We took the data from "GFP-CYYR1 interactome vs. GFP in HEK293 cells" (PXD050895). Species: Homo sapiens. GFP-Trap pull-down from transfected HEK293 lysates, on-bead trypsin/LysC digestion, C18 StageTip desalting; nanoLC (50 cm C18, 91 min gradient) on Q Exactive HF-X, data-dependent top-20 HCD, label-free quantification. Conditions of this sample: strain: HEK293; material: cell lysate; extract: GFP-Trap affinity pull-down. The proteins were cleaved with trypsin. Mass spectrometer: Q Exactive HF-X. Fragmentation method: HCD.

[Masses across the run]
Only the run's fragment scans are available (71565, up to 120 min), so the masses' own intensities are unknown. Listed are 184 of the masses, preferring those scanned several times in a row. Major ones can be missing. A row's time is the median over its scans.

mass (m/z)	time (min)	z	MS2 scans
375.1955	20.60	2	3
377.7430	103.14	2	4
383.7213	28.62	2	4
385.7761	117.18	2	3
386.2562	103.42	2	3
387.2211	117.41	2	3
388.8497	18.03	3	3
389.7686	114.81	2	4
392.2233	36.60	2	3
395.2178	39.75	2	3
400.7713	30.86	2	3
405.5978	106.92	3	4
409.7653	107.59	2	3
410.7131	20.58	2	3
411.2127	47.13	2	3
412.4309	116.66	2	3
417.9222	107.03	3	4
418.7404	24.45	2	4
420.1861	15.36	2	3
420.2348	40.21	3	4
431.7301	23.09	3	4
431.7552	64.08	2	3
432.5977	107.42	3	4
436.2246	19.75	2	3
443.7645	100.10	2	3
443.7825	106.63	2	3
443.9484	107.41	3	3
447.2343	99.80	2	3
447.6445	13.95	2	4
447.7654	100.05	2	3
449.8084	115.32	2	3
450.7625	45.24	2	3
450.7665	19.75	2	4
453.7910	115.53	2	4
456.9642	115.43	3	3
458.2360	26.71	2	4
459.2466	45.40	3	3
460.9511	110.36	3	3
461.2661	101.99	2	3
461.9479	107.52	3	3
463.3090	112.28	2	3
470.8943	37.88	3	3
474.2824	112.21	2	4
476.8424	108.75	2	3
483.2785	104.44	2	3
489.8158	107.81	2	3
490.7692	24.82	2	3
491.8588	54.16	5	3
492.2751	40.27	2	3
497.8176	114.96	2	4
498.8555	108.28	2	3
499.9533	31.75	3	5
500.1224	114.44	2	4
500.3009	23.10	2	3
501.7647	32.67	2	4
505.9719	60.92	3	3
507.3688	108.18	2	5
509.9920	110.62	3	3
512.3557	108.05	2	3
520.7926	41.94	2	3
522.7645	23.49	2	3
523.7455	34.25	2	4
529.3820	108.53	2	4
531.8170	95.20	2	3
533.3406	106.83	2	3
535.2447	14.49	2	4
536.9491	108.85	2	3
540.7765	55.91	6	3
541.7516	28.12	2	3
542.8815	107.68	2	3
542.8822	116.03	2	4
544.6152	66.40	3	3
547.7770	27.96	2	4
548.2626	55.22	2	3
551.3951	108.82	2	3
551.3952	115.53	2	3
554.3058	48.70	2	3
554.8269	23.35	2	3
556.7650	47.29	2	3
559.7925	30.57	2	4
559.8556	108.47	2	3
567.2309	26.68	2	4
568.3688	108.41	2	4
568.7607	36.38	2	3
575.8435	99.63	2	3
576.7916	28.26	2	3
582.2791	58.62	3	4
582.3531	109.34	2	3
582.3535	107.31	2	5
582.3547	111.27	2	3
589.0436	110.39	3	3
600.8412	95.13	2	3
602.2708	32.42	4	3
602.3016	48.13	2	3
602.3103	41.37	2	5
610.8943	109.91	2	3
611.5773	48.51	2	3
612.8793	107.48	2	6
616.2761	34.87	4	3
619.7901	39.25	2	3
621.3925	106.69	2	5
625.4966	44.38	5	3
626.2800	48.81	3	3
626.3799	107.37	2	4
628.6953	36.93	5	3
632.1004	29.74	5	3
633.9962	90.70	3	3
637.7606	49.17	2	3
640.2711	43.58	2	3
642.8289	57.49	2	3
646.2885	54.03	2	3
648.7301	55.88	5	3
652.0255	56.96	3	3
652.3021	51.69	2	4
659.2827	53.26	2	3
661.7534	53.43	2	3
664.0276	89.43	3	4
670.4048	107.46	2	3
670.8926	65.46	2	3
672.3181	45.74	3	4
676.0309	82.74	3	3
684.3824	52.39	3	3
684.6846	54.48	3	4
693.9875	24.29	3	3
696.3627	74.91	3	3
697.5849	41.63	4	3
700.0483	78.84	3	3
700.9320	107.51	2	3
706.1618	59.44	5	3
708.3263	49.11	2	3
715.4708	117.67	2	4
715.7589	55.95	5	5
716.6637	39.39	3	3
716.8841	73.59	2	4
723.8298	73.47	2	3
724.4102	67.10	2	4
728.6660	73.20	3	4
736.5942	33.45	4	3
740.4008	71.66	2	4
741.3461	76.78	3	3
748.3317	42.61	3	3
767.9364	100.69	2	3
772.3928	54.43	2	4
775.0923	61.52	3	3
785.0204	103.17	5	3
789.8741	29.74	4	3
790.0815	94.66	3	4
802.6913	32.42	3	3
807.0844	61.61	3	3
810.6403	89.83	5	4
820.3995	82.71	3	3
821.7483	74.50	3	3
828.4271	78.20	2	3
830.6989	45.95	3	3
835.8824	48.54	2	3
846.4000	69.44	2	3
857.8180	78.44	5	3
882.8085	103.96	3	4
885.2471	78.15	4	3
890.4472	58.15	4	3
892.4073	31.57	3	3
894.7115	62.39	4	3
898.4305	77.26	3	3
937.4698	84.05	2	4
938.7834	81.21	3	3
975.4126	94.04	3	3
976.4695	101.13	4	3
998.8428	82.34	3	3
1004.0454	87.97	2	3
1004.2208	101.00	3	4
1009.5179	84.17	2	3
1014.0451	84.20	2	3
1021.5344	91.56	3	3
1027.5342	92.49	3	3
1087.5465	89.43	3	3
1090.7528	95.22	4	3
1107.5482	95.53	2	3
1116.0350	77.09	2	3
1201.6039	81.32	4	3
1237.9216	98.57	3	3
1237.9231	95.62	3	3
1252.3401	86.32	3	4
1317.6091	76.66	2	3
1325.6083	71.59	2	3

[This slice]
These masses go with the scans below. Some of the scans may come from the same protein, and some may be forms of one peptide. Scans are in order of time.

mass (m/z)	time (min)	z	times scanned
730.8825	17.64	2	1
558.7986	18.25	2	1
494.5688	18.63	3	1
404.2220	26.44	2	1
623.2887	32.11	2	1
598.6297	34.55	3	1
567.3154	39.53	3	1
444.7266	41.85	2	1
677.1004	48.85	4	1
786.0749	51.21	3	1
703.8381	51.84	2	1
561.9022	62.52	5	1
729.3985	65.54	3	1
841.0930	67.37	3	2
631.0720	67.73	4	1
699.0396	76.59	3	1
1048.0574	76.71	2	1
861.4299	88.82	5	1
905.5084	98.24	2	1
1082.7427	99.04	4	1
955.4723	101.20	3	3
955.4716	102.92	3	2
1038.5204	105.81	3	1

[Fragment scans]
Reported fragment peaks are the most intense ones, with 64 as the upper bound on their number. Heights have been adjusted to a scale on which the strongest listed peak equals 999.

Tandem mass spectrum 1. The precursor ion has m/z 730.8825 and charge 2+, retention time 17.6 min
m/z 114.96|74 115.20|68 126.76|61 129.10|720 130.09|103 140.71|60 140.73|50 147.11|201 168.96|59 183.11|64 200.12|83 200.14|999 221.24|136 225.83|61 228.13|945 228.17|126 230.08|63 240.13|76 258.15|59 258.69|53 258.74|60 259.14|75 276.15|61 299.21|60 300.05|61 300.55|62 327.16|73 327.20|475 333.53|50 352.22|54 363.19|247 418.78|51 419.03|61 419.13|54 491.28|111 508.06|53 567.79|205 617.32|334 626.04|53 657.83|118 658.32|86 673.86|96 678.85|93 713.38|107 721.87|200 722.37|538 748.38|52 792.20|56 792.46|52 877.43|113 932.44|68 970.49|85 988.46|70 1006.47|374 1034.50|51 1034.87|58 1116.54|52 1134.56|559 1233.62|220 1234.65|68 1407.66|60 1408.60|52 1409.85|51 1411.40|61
Peptide call: NLVKEEQEKSEK 0.99
From: ADP-ribosylation factor-binding protein GGA2 (GGA2, Q9UJY4)
Annotated peaks:
y1-H2O 129.10
y1-NH3 130.09
y1 147.11
a2 200.14
b2 228.13
internal VK 228.17
y2-H2O 258.15
y2 276.15
a3 299.21
b3 327.20
y3 363.19
y4 491.28
y9++ 567.79
y10++ 617.32
b11++ 657.83
y11++ 673.86
b6 713.38
prec-H2O++ 721.87
prec-NH3++ 722.37
y6 748.38
y7 877.43
b8 970.49
y8-H2O 988.46
y8 1006.47
y9-H2O 1116.54
y9 1134.56
y10 1233.62

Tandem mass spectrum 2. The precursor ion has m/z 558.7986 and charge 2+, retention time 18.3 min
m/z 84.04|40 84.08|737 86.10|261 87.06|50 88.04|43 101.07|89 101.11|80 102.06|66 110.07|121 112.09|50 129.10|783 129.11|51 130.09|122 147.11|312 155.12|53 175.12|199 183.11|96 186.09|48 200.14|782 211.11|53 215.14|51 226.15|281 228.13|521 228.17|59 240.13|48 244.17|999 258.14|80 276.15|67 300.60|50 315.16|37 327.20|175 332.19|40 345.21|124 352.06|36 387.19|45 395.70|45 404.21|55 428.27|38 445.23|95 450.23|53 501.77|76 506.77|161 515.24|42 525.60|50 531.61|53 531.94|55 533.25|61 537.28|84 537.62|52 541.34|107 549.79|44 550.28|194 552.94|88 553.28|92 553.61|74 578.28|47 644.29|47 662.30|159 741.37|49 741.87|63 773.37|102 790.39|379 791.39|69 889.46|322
Relative to scan 1, this peptide measures about 344.17 Da lighter. The peaks in common include that scan's b2, b3, y1 and y2. Shifted by that mass, divided by the ion's charge: scan 1's y6 to 404.21 (y3 here), y7 to 533.25 (y4 here), y8 to 662.30 (y5 here), y9 to 790.39 (y6 here), y9++ to 395.70 (y6++ here).
Peptide call: NLVKEEQEK 0.99
From: ADP-ribosylation factor-binding protein GGA2 (GGA2, Q9UJY4)
Annotated peaks:
E-H2O immonium 84.04
K-NH3 immonium 84.08
L/I immonium 86.10
a1 87.06
Q immonium 101.07
K immonium 101.11
E immonium 102.06
y1-H2O 129.10
y1-NH3 130.09
y1 147.11
a2 200.14
b2-NH3 211.11
b2 228.13
internal VK 228.17
y2-H2O 258.14
y2 276.15
b3 327.20
y3-NH3 387.19
y6++ 395.70
y3 404.21
y7++ 445.23
y8++ 501.77
y4-H2O 515.24
y4 533.25
prec-H2O++ 549.79
prec-NH3++ 550.28
y5-H2O 644.29
y5 662.30
y6-NH3 773.37
y6 790.39
y7 889.46

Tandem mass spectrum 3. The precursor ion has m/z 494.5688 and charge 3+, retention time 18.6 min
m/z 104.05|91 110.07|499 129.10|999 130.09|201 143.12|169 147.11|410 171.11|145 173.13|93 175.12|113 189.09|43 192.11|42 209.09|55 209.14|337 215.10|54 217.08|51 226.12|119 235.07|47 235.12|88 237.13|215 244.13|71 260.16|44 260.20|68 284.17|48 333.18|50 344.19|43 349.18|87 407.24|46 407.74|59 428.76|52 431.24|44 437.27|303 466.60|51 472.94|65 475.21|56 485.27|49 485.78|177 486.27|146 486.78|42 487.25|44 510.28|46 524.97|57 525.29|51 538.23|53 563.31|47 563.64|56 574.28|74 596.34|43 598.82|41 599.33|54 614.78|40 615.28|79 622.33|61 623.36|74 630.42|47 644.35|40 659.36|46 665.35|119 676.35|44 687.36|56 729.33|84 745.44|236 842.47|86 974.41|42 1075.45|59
Peptide call: HVAVTNMNEHSSR 0.99
From: Kinesin-1 heavy chain (KIF5B, P33176) (or a close relative)
Annotated peaks:
M immonium 104.05
H immonium 110.07
y1 175.12
a2 209.14
b2 237.13
y3 349.18
b4 407.24
y9++ 538.23
y11-NH3++ 614.78
y5 615.28
b6 622.33
y6 729.33
y8 974.41
y9 1075.45

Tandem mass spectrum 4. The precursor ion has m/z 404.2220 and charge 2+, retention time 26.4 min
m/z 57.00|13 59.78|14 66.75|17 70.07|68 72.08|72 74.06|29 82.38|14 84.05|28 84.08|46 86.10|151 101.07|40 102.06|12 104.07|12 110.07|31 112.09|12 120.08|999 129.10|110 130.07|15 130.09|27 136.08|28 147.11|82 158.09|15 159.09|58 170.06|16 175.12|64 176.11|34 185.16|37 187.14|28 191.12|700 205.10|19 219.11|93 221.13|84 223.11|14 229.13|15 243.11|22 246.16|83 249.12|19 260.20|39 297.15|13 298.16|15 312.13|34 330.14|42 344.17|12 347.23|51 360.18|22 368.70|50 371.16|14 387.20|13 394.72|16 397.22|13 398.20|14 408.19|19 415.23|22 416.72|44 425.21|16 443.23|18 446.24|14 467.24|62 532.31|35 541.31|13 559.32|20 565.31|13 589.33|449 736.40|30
Peptide call: AFGGQSLK 0.99
From: Succinate dehydrogenase [ubiquinone] flavoprotein subunit, mitochondrial (SDHA, P31040)
Annotated peaks:
Q-NH3 immonium 84.05
K-NH3 immonium 84.08
L/I immonium 86.10
Q immonium 101.07
F immonium 120.08
y1-H2O 129.10
y1-NH3 130.09
y1 147.11
a2 191.12
internal FG 205.10
b2 219.11
internal GGQ 243.11
y2 260.20
internal GGQS 330.14
y3 347.23
y7++ 368.70
y5 532.31
y6 589.33
y7 736.40

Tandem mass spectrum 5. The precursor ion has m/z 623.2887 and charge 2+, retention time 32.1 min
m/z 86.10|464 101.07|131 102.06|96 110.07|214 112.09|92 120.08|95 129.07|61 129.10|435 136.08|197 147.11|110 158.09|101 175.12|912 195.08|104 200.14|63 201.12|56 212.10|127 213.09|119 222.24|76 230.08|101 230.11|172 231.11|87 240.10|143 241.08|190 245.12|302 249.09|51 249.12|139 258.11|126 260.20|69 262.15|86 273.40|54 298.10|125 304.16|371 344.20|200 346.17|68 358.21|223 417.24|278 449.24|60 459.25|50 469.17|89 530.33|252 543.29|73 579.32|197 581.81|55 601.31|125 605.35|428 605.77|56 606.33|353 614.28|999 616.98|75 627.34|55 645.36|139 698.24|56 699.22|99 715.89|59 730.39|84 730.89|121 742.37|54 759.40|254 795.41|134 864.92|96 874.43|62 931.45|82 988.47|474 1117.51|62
Peptide call: QEGGDNDLIER 0.99
From: Adenylosuccinate lyase (ADSL, P30566)
Annotated peaks:
L/I immonium 86.10
a1 101.07
E immonium 102.06
R-NH3 immonium 112.09
y1-NH3 158.09
y1 175.12
internal DN 230.08
a2 230.11
b2-H2O 240.10
b2-NH3 241.08
b2 258.11
b3-NH3 298.10
y2 304.16
y3 417.24
b5-H2O 469.17
y4 530.33
prec-H2O++ 614.28
y5-H2O 627.34
y5 645.36
b7-H2O 698.24
b7-NH3 699.22
y6-NH3 742.37
y6 759.40
y7 874.43
y8 931.45
y9 988.47
y10 1117.51

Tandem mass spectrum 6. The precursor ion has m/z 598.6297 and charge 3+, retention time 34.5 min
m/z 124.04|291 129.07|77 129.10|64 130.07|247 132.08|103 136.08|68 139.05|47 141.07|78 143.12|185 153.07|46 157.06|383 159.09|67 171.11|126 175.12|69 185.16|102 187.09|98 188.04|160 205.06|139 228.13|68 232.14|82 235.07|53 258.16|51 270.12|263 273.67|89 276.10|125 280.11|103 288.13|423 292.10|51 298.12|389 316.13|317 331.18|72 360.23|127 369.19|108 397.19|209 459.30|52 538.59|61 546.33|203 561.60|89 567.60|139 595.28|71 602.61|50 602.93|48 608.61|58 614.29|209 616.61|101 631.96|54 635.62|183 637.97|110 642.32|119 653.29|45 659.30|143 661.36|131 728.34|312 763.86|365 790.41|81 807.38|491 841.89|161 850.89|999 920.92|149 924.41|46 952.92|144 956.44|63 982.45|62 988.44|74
Peptide call: KHSDYAAVMEALQAMK with an M+1 precursor 0.30
From: Phosphatidylinositol 3,4,5-trisphosphate-dependent Rac exchanger 2 protein (PREX2, Q70Z35), if the peptide is right
Annotated peaks:
y1-H2O 129.10
Y immonium 136.08
y6++ 331.18
y6 661.36
y7 790.41

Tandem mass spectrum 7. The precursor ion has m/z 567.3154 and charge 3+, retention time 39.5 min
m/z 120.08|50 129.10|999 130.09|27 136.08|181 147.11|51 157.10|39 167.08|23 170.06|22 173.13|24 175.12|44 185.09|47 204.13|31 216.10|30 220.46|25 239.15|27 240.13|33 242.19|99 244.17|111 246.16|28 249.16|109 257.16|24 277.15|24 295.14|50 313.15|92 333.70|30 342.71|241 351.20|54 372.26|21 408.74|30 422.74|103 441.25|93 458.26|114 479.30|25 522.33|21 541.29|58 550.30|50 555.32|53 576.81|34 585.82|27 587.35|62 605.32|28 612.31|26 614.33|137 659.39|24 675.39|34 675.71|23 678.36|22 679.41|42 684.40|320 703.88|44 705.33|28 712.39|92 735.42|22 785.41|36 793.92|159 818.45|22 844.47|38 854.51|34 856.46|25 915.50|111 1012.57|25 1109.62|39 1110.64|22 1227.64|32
Peptide call: IYQRAFGGQSLKFGK 0.99
From: Succinate dehydrogenase [ubiquinone] flavoprotein subunit, mitochondrial (SDHA, P31040)
Annotated peaks:
F immonium 120.08
y1-H2O 129.10
y1-NH3 130.09
Y immonium 136.08
y1 147.11
y2 204.13
a2 249.16
b2 277.15
y3 351.20
y4 479.30
y6 679.41
y13-NH3++ 703.88
y13++ 712.39
y14-NH3++ 785.41
y14++ 793.92
Probable second peptide in the scan: LKPPTLIHGQAPSAGLPSQKPK (4+), giving b2 242.19, y2 244.17, y3 372.26, y5 587.35, y6 684.40, y8 854.51, y10 1012.57

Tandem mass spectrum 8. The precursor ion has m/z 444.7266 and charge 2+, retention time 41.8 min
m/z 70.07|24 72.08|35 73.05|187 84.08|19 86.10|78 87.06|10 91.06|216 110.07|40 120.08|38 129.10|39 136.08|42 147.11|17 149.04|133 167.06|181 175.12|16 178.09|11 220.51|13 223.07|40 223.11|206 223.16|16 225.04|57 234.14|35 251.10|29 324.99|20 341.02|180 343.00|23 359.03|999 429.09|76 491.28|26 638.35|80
Peptide call: SYFSGLSK 0.98
From: 5-aminolevulinate synthase, non-specific, mitochondrial (ALAS1, P13196)
Annotated peaks:
K-NH3 immonium 84.08
L/I immonium 86.10
F immonium 120.08
y1-H2O 129.10
Y immonium 136.08
y1 147.11
a2 223.11
y2 234.14
b2 251.10
y5 491.28
y6 638.35

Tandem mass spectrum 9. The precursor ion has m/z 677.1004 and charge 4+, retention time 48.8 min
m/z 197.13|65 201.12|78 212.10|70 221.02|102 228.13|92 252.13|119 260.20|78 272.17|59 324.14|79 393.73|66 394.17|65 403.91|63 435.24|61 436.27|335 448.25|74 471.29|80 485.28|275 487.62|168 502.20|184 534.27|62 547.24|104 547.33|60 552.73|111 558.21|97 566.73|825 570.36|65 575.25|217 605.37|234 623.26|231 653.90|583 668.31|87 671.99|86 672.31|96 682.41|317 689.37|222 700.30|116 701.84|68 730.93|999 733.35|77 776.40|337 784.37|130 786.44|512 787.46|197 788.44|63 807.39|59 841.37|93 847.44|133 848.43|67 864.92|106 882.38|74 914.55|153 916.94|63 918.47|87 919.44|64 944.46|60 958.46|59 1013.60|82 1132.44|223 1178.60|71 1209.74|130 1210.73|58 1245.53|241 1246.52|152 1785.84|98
Peptide call: HWNHPDSEELPGPPVVKPQSVTVR 0.99
From: Wings apart-like protein homolog (WAPL, Q7Z5K2)
Annotated peaks:
internal PV 197.13
internal VT 201.12
internal PGP 252.13
b2 324.14
y7++ 393.73
b6++ 394.17
y11+++ 403.91
y12+++ 436.27
internal PGPPV 448.25
y14+++ 487.62
b8++ 502.20
b9-NH3++ 558.21
b9++ 566.73
b4 575.25
y11++ 605.37
b10++ 623.26
y12++ 653.90
y13++ 682.41
b12++ 700.30
y14++ 730.93
y7 786.44
y9 1013.60
b9 1132.44
y11 1209.74
b10 1245.53

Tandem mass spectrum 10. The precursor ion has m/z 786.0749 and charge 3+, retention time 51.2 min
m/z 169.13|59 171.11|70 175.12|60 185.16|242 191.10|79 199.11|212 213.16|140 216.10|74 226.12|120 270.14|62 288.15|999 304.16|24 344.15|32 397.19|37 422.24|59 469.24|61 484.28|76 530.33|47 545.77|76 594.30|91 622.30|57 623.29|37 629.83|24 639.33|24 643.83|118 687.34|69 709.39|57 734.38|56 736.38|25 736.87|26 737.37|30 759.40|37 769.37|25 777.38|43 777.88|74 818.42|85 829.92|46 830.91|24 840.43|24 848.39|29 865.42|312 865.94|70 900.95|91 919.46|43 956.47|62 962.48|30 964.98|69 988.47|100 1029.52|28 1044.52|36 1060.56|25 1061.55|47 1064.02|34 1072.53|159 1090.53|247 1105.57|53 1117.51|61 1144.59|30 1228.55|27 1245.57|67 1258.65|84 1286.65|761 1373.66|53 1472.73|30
Relative to scan 5, this peptide measures about 1110.64 Da heavier. Shared peaks include scan 5's y1, y2, y4, y6, y9 and y10.
Peptide call: VLSQQAASVVKQEGGDNDLIER 0.99
From: Adenylosuccinate lyase (ADSL, P30566)
Annotated peaks:
y1 175.12
a2 185.16
b2 213.16
y2 304.16
internal SQQ 344.15
y4 530.33
y11++ 623.29
y12++ 687.34
y13++ 736.87
y13++ isotope 737.37
y6 759.40
y15++ 829.92
y17++ 900.95
y18-NH3++ 956.47
y18++ 964.98
y9 988.47
y20-NH3++ 1064.02
y20++ 1072.53
y10 1117.51
y11-NH3 1228.55
y11 1245.57
y12 1373.66
y13 1472.73

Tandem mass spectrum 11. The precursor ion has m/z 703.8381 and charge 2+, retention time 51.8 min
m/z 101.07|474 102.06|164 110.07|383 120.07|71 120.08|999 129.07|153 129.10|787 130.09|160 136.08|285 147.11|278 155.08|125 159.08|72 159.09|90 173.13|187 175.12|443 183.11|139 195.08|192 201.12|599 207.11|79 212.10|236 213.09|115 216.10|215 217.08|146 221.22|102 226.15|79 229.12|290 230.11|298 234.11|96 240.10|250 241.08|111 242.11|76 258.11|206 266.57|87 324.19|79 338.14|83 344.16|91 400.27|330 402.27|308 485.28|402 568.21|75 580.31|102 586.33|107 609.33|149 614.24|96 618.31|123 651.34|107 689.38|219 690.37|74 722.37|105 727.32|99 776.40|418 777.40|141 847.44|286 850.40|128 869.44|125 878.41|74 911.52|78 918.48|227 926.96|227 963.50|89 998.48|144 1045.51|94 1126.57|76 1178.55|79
Peptide call: EVLFQHSGFQQS 0.90
From: Phosphopantothenoylcysteine decarboxylase (PPCDC, Q96CD2)
Annotated peaks:
Q immonium 101.07
a1 102.06
H immonium 110.07
F immonium 120.08
a2 201.12
y2-H2O 216.10
y2-NH3 217.08
b2 229.12
y2 234.11
b3-H2O 324.19
y3-H2O 344.16
b9 1045.51
y10 1178.55

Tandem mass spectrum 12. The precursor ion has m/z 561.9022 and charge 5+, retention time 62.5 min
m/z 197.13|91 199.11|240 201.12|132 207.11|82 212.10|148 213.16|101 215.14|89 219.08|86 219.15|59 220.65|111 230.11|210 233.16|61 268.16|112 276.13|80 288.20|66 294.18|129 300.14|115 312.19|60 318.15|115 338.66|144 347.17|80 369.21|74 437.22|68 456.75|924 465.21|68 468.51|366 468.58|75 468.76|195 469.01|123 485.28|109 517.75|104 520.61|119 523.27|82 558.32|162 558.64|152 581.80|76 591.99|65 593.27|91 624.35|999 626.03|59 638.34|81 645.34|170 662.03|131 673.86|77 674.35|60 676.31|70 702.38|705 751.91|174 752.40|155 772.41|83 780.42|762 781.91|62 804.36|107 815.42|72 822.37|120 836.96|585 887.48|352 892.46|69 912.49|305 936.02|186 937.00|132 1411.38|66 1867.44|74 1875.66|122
Peptide call: MSVFQTQLPTLGVGALKPREEPNHR 0.99
From: Protein transport protein Sec24A (SEC24A, O95486)
Annotated peaks:
internal TL-H2O 197.13
internal PT 199.11
internal PN 212.10
internal TL 215.14
b2 219.08
internal QT 230.11
internal FQ 276.13
internal LPT-H2O 294.18
b3-H2O 300.14
internal LPT 312.19
b3 318.15
internal PTLG 369.21
a4 437.22
b4 465.21
y12+++ 468.58
y8++ 517.75
y14+++ 520.61
y4 523.27
y15+++ 558.32
y9++ 581.80
y16+++ 591.99
b5 593.27
y17+++ 624.35
y10++ 638.34
y18+++ 662.03
y11++ 673.86
b6-H2O 676.31
y12++ 702.38
y13++ 751.91
y14++ 780.42
b7-H2O 804.36
b7 822.37
y15++ 836.96
y16++ 887.48
y17++ 936.02

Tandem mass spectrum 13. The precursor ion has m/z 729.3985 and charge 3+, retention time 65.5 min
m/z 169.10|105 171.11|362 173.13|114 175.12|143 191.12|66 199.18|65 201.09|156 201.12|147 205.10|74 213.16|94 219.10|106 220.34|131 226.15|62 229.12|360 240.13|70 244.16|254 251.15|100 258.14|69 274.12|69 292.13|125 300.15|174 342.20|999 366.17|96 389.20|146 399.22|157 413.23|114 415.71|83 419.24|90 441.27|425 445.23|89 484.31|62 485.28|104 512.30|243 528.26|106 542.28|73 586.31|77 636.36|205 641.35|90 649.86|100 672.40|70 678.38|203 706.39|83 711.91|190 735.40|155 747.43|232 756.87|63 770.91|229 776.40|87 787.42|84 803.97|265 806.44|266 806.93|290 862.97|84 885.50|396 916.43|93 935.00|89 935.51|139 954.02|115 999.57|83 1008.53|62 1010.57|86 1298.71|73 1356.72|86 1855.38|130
Peptide call: VAFGSLAANGPTTLVDKVSNPK 0.99
From: Nuclear pore complex protein Nup50 (NUP50, Q9UKX7)
Annotated peaks:
b2 171.11
y2-H2O 226.15
internal GSL-H2O 240.13
y2 244.16
internal GSL 258.14
internal FGS-H2O 274.12
internal FGS 292.13
internal PTT 300.15
internal PTTL 413.23
y4 445.23
internal PTTLV 512.30
y12-NH3++ 641.35
y12++ 649.86
y6 672.40
y13++ 678.38
y14++ 735.40
y15++ 770.91
y7 787.42
y16++ 806.44
y16++ isotope 806.93
y17++ 862.97
y19++ 935.00
y9 999.57
y20++ 1008.53
y12 1298.71

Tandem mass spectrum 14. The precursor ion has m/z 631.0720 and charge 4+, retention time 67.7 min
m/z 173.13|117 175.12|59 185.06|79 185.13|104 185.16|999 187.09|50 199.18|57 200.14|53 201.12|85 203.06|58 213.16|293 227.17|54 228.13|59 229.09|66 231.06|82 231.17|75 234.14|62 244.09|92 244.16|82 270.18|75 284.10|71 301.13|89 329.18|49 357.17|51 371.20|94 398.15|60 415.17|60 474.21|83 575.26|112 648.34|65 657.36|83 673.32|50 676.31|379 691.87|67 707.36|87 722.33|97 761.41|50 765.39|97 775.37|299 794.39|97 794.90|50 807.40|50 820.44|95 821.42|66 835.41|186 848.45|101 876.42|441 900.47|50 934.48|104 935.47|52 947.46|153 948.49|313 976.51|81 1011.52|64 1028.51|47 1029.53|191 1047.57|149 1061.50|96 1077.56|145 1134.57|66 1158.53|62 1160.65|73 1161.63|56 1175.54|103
Peptide call: IVGAPMHDLLLWNNATVTTCHSK 0.99
From: C-1-tetrahydrofolate synthase, cytoplasmic (MTHFD1, P11586)
Annotated peaks:
internal TV-CO 173.13
a2 185.16
internal LL-CO 199.18
internal TV 201.12
b2 213.16
internal LL 227.17
internal VGA 228.13
y4-NH3++ 229.09
y2 234.14
b3 270.18
y3 371.20
internal WNN 415.17
y4 474.21
y5 575.26
y6 676.31
internal PMHDLL 707.36
y7 775.37
y8 876.42
b9 934.48
y9 947.46
b10 1047.57
y10 1061.50
y11-NH3 1158.53
b11 1160.65
y11 1175.54

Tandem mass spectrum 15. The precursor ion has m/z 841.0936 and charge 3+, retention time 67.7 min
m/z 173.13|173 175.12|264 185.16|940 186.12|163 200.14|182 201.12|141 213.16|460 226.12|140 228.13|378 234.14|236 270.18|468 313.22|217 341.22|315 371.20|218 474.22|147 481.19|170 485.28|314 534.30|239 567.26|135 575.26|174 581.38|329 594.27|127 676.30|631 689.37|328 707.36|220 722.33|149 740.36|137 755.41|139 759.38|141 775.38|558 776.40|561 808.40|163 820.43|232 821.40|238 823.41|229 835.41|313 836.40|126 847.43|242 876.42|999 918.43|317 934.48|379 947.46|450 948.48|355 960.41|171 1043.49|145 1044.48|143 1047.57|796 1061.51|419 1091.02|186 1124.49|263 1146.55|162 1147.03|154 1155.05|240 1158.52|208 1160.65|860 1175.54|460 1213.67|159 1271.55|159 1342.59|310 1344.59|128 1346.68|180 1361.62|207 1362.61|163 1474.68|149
Same neutral mass as scan 14, in a different charge state and at about the same time. Recurring here: that scan's y4, y5, y6, y7, y8, y9, y10 and y11.
Peptide call: IVGAPMHDLLLWNNATVTTCHSK 0.99
From: C-1-tetrahydrofolate synthase, cytoplasmic (MTHFD1, P11586)
Annotated peaks:
internal TV-CO 173.13
a2 185.16
internal TV 201.12
b2 213.16
internal GAP 226.12
internal VGA 228.13
y2 234.14
b3 270.18
a4 313.22
b4 341.22
y3 371.20
y4 474.22
internal PMHD 481.19
y5 575.26
internal PMHDL 594.27
y6 676.30
y7 775.38
b8 821.40
prec-NH3+++ 835.41
y8 876.42
b9 934.48
y9 947.46
y10-H2O 1043.49
y10-NH3 1044.48
b10 1047.57
y10 1061.51
y19++ 1091.02
y21-NH3++ 1146.55
y21++ 1155.05
y11-NH3 1158.52
b11 1160.65
y11 1175.54
y12-NH3 1344.59
y12 1361.62

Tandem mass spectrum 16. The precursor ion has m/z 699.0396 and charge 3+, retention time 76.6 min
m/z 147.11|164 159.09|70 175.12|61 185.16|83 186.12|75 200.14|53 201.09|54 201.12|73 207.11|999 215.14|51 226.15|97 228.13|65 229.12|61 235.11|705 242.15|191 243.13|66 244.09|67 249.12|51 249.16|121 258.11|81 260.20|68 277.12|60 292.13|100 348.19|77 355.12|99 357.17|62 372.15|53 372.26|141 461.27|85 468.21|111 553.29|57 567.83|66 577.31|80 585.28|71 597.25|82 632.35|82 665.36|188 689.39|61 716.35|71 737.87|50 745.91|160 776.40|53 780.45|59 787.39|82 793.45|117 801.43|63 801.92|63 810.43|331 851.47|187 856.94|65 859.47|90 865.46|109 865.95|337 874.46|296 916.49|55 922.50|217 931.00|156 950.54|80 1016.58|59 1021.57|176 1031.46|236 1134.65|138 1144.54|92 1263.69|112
Peptide call: AYIQENLELVEKGFSNLK 0.99
From: C-1-tetrahydrofolate synthase, cytoplasmic (MTHFD1, P11586)
Annotated peaks:
y1 147.11
internal KG 186.12
internal NL-CO 200.14
internal VE-CO 201.12
a2 207.11
internal NL 228.13
internal VE 229.12
b2 235.11
internal IQ 242.15
internal EN 244.09
internal QE 258.11
y2 260.20
internal GFS 292.13
b3 348.19
internal QEN 372.15
y4 461.27
y10++ 567.83
y11++ 632.35
y6 665.36
y13++ 745.91
y7 793.45
y14-H2O++ 801.43
y14-NH3++ 801.92
y14++ 810.43
y15-H2O++ 865.46
y15-NH3++ 865.95
y15++ 874.46
y8 922.50
y16++ 931.00
y9 1021.57
y10 1134.65
y11 1263.69

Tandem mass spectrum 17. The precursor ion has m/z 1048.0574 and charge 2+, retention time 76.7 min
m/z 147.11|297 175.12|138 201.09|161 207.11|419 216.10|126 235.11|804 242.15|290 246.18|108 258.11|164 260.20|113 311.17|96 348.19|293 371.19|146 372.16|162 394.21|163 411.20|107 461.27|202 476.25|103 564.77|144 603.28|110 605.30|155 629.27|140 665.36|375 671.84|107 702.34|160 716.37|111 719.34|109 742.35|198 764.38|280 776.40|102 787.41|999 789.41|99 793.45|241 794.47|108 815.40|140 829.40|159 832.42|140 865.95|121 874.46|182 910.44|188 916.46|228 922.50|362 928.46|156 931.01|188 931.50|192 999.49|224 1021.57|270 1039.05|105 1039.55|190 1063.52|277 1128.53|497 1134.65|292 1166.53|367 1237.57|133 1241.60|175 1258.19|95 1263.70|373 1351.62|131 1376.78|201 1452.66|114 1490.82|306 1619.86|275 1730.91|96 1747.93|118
Same neutral mass as scan 16, at another charge and at about the same time. Recurring here: scan 16's y6, y7, y8, y9, y10, y11, y15++ and y16++.
Peptide call: AYIQENLELVEKGFSNLK 0.99
From: C-1-tetrahydrofolate synthase, cytoplasmic (MTHFD1, P11586)
Annotated peaks:
y1 147.11
a2 207.11
b2 235.11
internal IQ 242.15
internal QE 258.11
y2 260.20
b3 348.19
internal IQE 371.19
y4 461.27
b4 476.25
b5 605.30
y6 665.36
b6 719.34
y7 793.45
b7-NH3 815.40
b7 832.42
y15-NH3++ 865.95
y15++ 874.46
y8 922.50
y16++ 931.01
y9 1021.57
prec-H2O++ 1039.05
prec-NH3++ 1039.55
y10 1134.65
y11 1263.70
y12 1376.78
y13 1490.82
y14 1619.86
y15-NH3 1730.91
y15 1747.93

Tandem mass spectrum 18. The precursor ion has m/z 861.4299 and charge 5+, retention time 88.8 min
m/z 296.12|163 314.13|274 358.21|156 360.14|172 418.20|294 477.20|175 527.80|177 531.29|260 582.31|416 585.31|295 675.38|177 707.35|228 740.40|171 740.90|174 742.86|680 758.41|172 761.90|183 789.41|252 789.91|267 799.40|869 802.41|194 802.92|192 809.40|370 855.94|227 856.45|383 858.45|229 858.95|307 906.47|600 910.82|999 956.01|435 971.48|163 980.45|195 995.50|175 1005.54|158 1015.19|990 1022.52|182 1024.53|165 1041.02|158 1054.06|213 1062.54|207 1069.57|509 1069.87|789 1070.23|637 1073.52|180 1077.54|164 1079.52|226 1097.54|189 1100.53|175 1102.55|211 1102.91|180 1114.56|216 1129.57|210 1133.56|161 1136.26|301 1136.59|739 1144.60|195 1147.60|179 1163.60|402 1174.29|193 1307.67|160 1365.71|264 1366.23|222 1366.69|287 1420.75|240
Peptide call: YNTEEFITVYPTDPPKDWPVVTLIAEDDRHYNIPVR 0.90
From: Ubiquitin thioesterase otulin (OTULIN, Q96BN8)
Annotated peaks:
internal PTD-H2O 296.12
internal PTD 314.13
internal TEE 360.14
internal YPTD 477.20
y8++ 527.80
y9++ 585.31
y11++ 707.35
y12++ 742.86
y13++ 799.40
y14++ 855.94
y15++ 906.47
y23+++ 910.82
y16++ 956.01
b8-H2O 980.45
y17++ 1005.54
y26+++ 1015.19
y18++ 1054.06
b9-H2O 1079.52
y28+++ 1102.55
y29+++ 1136.26
y29+++ isotope 1136.59
y23++ 1365.71

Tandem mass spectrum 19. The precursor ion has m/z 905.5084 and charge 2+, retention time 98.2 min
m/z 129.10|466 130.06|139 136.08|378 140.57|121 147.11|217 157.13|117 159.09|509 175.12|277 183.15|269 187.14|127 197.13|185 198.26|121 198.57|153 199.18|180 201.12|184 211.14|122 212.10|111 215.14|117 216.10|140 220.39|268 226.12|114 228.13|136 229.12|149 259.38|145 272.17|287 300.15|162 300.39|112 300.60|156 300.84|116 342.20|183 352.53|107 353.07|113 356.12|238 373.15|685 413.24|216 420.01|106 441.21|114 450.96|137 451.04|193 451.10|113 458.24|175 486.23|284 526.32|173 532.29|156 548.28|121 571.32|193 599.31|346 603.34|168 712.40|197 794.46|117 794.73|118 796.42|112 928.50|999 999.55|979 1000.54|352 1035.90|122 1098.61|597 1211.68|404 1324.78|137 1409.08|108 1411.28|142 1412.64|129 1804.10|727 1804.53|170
Peptide call: WADLLLVAPLDANTLGK 0.99
From: Phosphopantothenoylcysteine decarboxylase (PPCDC, Q96CD2)
Annotated peaks:
y1-H2O 129.10
y1 147.11
W immonium 159.09
internal ADL 300.15
internal DLL 342.20
b3 373.15
internal ADLL 413.24
a4 458.24
b4 486.23
a5 571.32
b5 599.31
y6 603.34
b6 712.40
y9 928.50
y10 999.55
y11 1098.61
y12 1211.68
y13 1324.78

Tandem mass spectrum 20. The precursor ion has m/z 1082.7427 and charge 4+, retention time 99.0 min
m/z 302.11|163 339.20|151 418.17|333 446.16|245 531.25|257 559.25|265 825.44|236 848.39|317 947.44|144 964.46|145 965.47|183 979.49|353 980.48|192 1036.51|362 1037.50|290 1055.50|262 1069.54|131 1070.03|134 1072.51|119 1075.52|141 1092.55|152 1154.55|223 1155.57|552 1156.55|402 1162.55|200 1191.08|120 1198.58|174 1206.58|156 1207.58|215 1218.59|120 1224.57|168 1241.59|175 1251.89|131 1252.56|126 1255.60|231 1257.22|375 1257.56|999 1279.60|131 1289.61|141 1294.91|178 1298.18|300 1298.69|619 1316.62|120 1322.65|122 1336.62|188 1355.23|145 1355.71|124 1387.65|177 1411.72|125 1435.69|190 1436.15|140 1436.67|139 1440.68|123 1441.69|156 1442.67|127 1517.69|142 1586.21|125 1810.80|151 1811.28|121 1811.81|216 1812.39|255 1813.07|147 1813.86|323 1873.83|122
Peptide call: GSDWLGDQDAIHYMTEQAPAAVVELENYGMPFSRTEDGK 0.60
From: Succinate dehydrogenase [ubiquinone] flavoprotein subunit, mitochondrial (SDHA, P31040), if the peptide is right
Annotated peaks:
a4 418.17
b4 446.16
b5 559.25
y9 1036.51
y21++ 1155.57
y22++ 1191.08
y11 1224.57
y34+++ 1257.22
y34+++ isotope 1257.56
y12 1387.65
y26++ 1435.69

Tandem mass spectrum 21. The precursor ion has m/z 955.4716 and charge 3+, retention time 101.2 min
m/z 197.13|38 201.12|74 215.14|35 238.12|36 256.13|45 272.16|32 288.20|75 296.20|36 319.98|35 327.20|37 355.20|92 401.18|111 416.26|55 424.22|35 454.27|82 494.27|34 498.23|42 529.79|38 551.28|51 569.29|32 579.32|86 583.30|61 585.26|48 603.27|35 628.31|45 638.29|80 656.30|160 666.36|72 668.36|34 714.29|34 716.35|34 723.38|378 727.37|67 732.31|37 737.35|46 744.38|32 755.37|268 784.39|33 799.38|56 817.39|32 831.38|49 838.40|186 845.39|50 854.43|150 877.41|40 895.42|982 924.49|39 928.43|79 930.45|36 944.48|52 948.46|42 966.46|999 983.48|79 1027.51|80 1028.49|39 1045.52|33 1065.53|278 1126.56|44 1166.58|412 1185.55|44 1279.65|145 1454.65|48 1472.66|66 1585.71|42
Peptide call: not identified

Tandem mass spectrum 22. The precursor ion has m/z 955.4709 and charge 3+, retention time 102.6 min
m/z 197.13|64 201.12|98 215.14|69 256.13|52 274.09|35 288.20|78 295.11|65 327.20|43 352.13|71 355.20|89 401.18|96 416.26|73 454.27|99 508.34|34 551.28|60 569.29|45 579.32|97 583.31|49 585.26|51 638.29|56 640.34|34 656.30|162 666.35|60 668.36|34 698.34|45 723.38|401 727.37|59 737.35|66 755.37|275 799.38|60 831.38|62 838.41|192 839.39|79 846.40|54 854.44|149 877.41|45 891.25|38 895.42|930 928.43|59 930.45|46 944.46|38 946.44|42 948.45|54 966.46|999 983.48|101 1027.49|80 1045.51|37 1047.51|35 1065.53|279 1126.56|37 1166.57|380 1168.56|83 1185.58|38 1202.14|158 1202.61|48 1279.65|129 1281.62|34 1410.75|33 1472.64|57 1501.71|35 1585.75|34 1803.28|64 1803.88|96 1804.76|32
Peptide call: no peptide assigned

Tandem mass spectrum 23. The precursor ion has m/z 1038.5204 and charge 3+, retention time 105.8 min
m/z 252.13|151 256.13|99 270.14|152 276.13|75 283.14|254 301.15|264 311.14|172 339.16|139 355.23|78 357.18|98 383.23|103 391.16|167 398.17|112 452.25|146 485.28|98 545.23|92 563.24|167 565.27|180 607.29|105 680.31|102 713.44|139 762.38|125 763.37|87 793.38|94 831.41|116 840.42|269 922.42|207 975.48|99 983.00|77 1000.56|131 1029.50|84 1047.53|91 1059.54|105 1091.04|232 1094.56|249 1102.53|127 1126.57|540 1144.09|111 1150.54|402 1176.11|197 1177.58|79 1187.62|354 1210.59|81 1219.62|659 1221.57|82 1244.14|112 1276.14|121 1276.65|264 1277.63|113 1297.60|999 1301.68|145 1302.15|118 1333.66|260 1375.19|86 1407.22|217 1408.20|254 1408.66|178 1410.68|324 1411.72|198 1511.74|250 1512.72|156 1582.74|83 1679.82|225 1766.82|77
Peptide call: TAQFDISVASEIMAVLALTTSLEDM(ox)RER 0.80; alternatively TAQFDISVASEIM(ox)AVLALTTSLEDMRER 0.10
From: C-1-tetrahydrofolate synthase, cytoplasmic (MTHFD1, P11586)
Annotated peaks (best match):
b3-H2O 283.14
b3 301.15
internal AVLA 355.23
b5-H2O 545.23
b5 563.24
y4 607.29
b7 763.37
y17++ 983.00
y18++ 1047.53
y19++ 1091.04
y20++ 1126.57
y21++ 1176.11
y22-CH4SO++ 1187.62
y22-H2O++ 1210.59
y22++ 1219.62
y23++ 1276.14
y23++ isotope 1276.65
y24++ 1333.66
y25++ 1407.22

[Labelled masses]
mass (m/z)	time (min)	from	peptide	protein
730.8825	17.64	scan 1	NLVKEEQEKSEK	GGA2
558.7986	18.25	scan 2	NLVKEEQEK	GGA2
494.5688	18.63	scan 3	HVAVTNMNEHSSR	KIF5B (or a close relative)
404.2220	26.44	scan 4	AFGGQSLK	SDHA
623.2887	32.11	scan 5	QEGGDNDLIER	ADSL
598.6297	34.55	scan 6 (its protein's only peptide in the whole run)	KHSDYAAVMEALQAMK with an M+1 precursor (only a guess)	PREX2, if the peptide is right (rests on one peptide)
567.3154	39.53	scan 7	IYQRAFGGQSLKFGK	SDHA
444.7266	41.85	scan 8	SYFSGLSK	ALAS1
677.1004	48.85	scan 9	HWNHPDSEELPGPPVVKPQSVTVR	WAPL
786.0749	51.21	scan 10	VLSQQAASVVKQEGGDNDLIER	ADSL
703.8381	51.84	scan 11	EVLFQHSGFQQS	PPCDC
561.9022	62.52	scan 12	MSVFQTQLPTLGVGALKPREEPNHR	SEC24A
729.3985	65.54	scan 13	VAFGSLAANGPTTLVDKVSNPK	NUP50
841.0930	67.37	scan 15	IVGAPMHDLLLWNNATVTTCHSK	MTHFD1
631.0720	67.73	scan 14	IVGAPMHDLLLWNNATVTTCHSK	MTHFD1
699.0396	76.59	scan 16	AYIQENLELVEKGFSNLK	MTHFD1
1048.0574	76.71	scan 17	AYIQENLELVEKGFSNLK	MTHFD1
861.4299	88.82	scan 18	YNTEEFITVYPTDPPKDWPVVTLIAEDDRHYNIPVR	OTULIN
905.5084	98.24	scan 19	WADLLLVAPLDANTLGK	PPCDC
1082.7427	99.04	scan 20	GSDWLGDQDAIHYMTEQAPAAVVELENYGMPFSRTEDGK (uncertain)	SDHA, if the peptide is right
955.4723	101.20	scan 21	not assigned	-
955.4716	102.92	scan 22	not assigned	-
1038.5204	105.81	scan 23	TAQFDISVASEIMAVLALTTSLEDM(ox)RER (site uncertain)	MTHFD1

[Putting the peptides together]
- Scans 1 and 2: 2 peptides of ADP-ribosylation factor-binding protein GGA2 (GGA2, Q9UJY4). These scans cover residues 216-227 of its 613 residues.
- Scans 4 and 7: 2 peptides of Succinate dehydrogenase [ubiquinone] flavoprotein subunit, mitochondrial (SDHA, P31040). These scans cover residues 168-182 of its 664 residues. Scan 20 may belong here too.
- Scans 5 and 10: 2 peptides of Adenylosuccinate lyase (ADSL, P30566). These scans cover residues 405-426 of its 484 residues.
- Scans 11 and 19: 2 peptides of Phosphopantothenoylcysteine decarboxylase (PPCDC, Q96CD2). These scans cover residues 94-110 and 193-204 of its 204 residues.
- Scans 14, 15, 16, 17 and 23: 3 peptides of C-1-tetrahydrofolate synthase, cytoplasmic (MTHFD1, P11586). These scans cover residues 176-198, 558-585 and 722-739 of its 935 residues.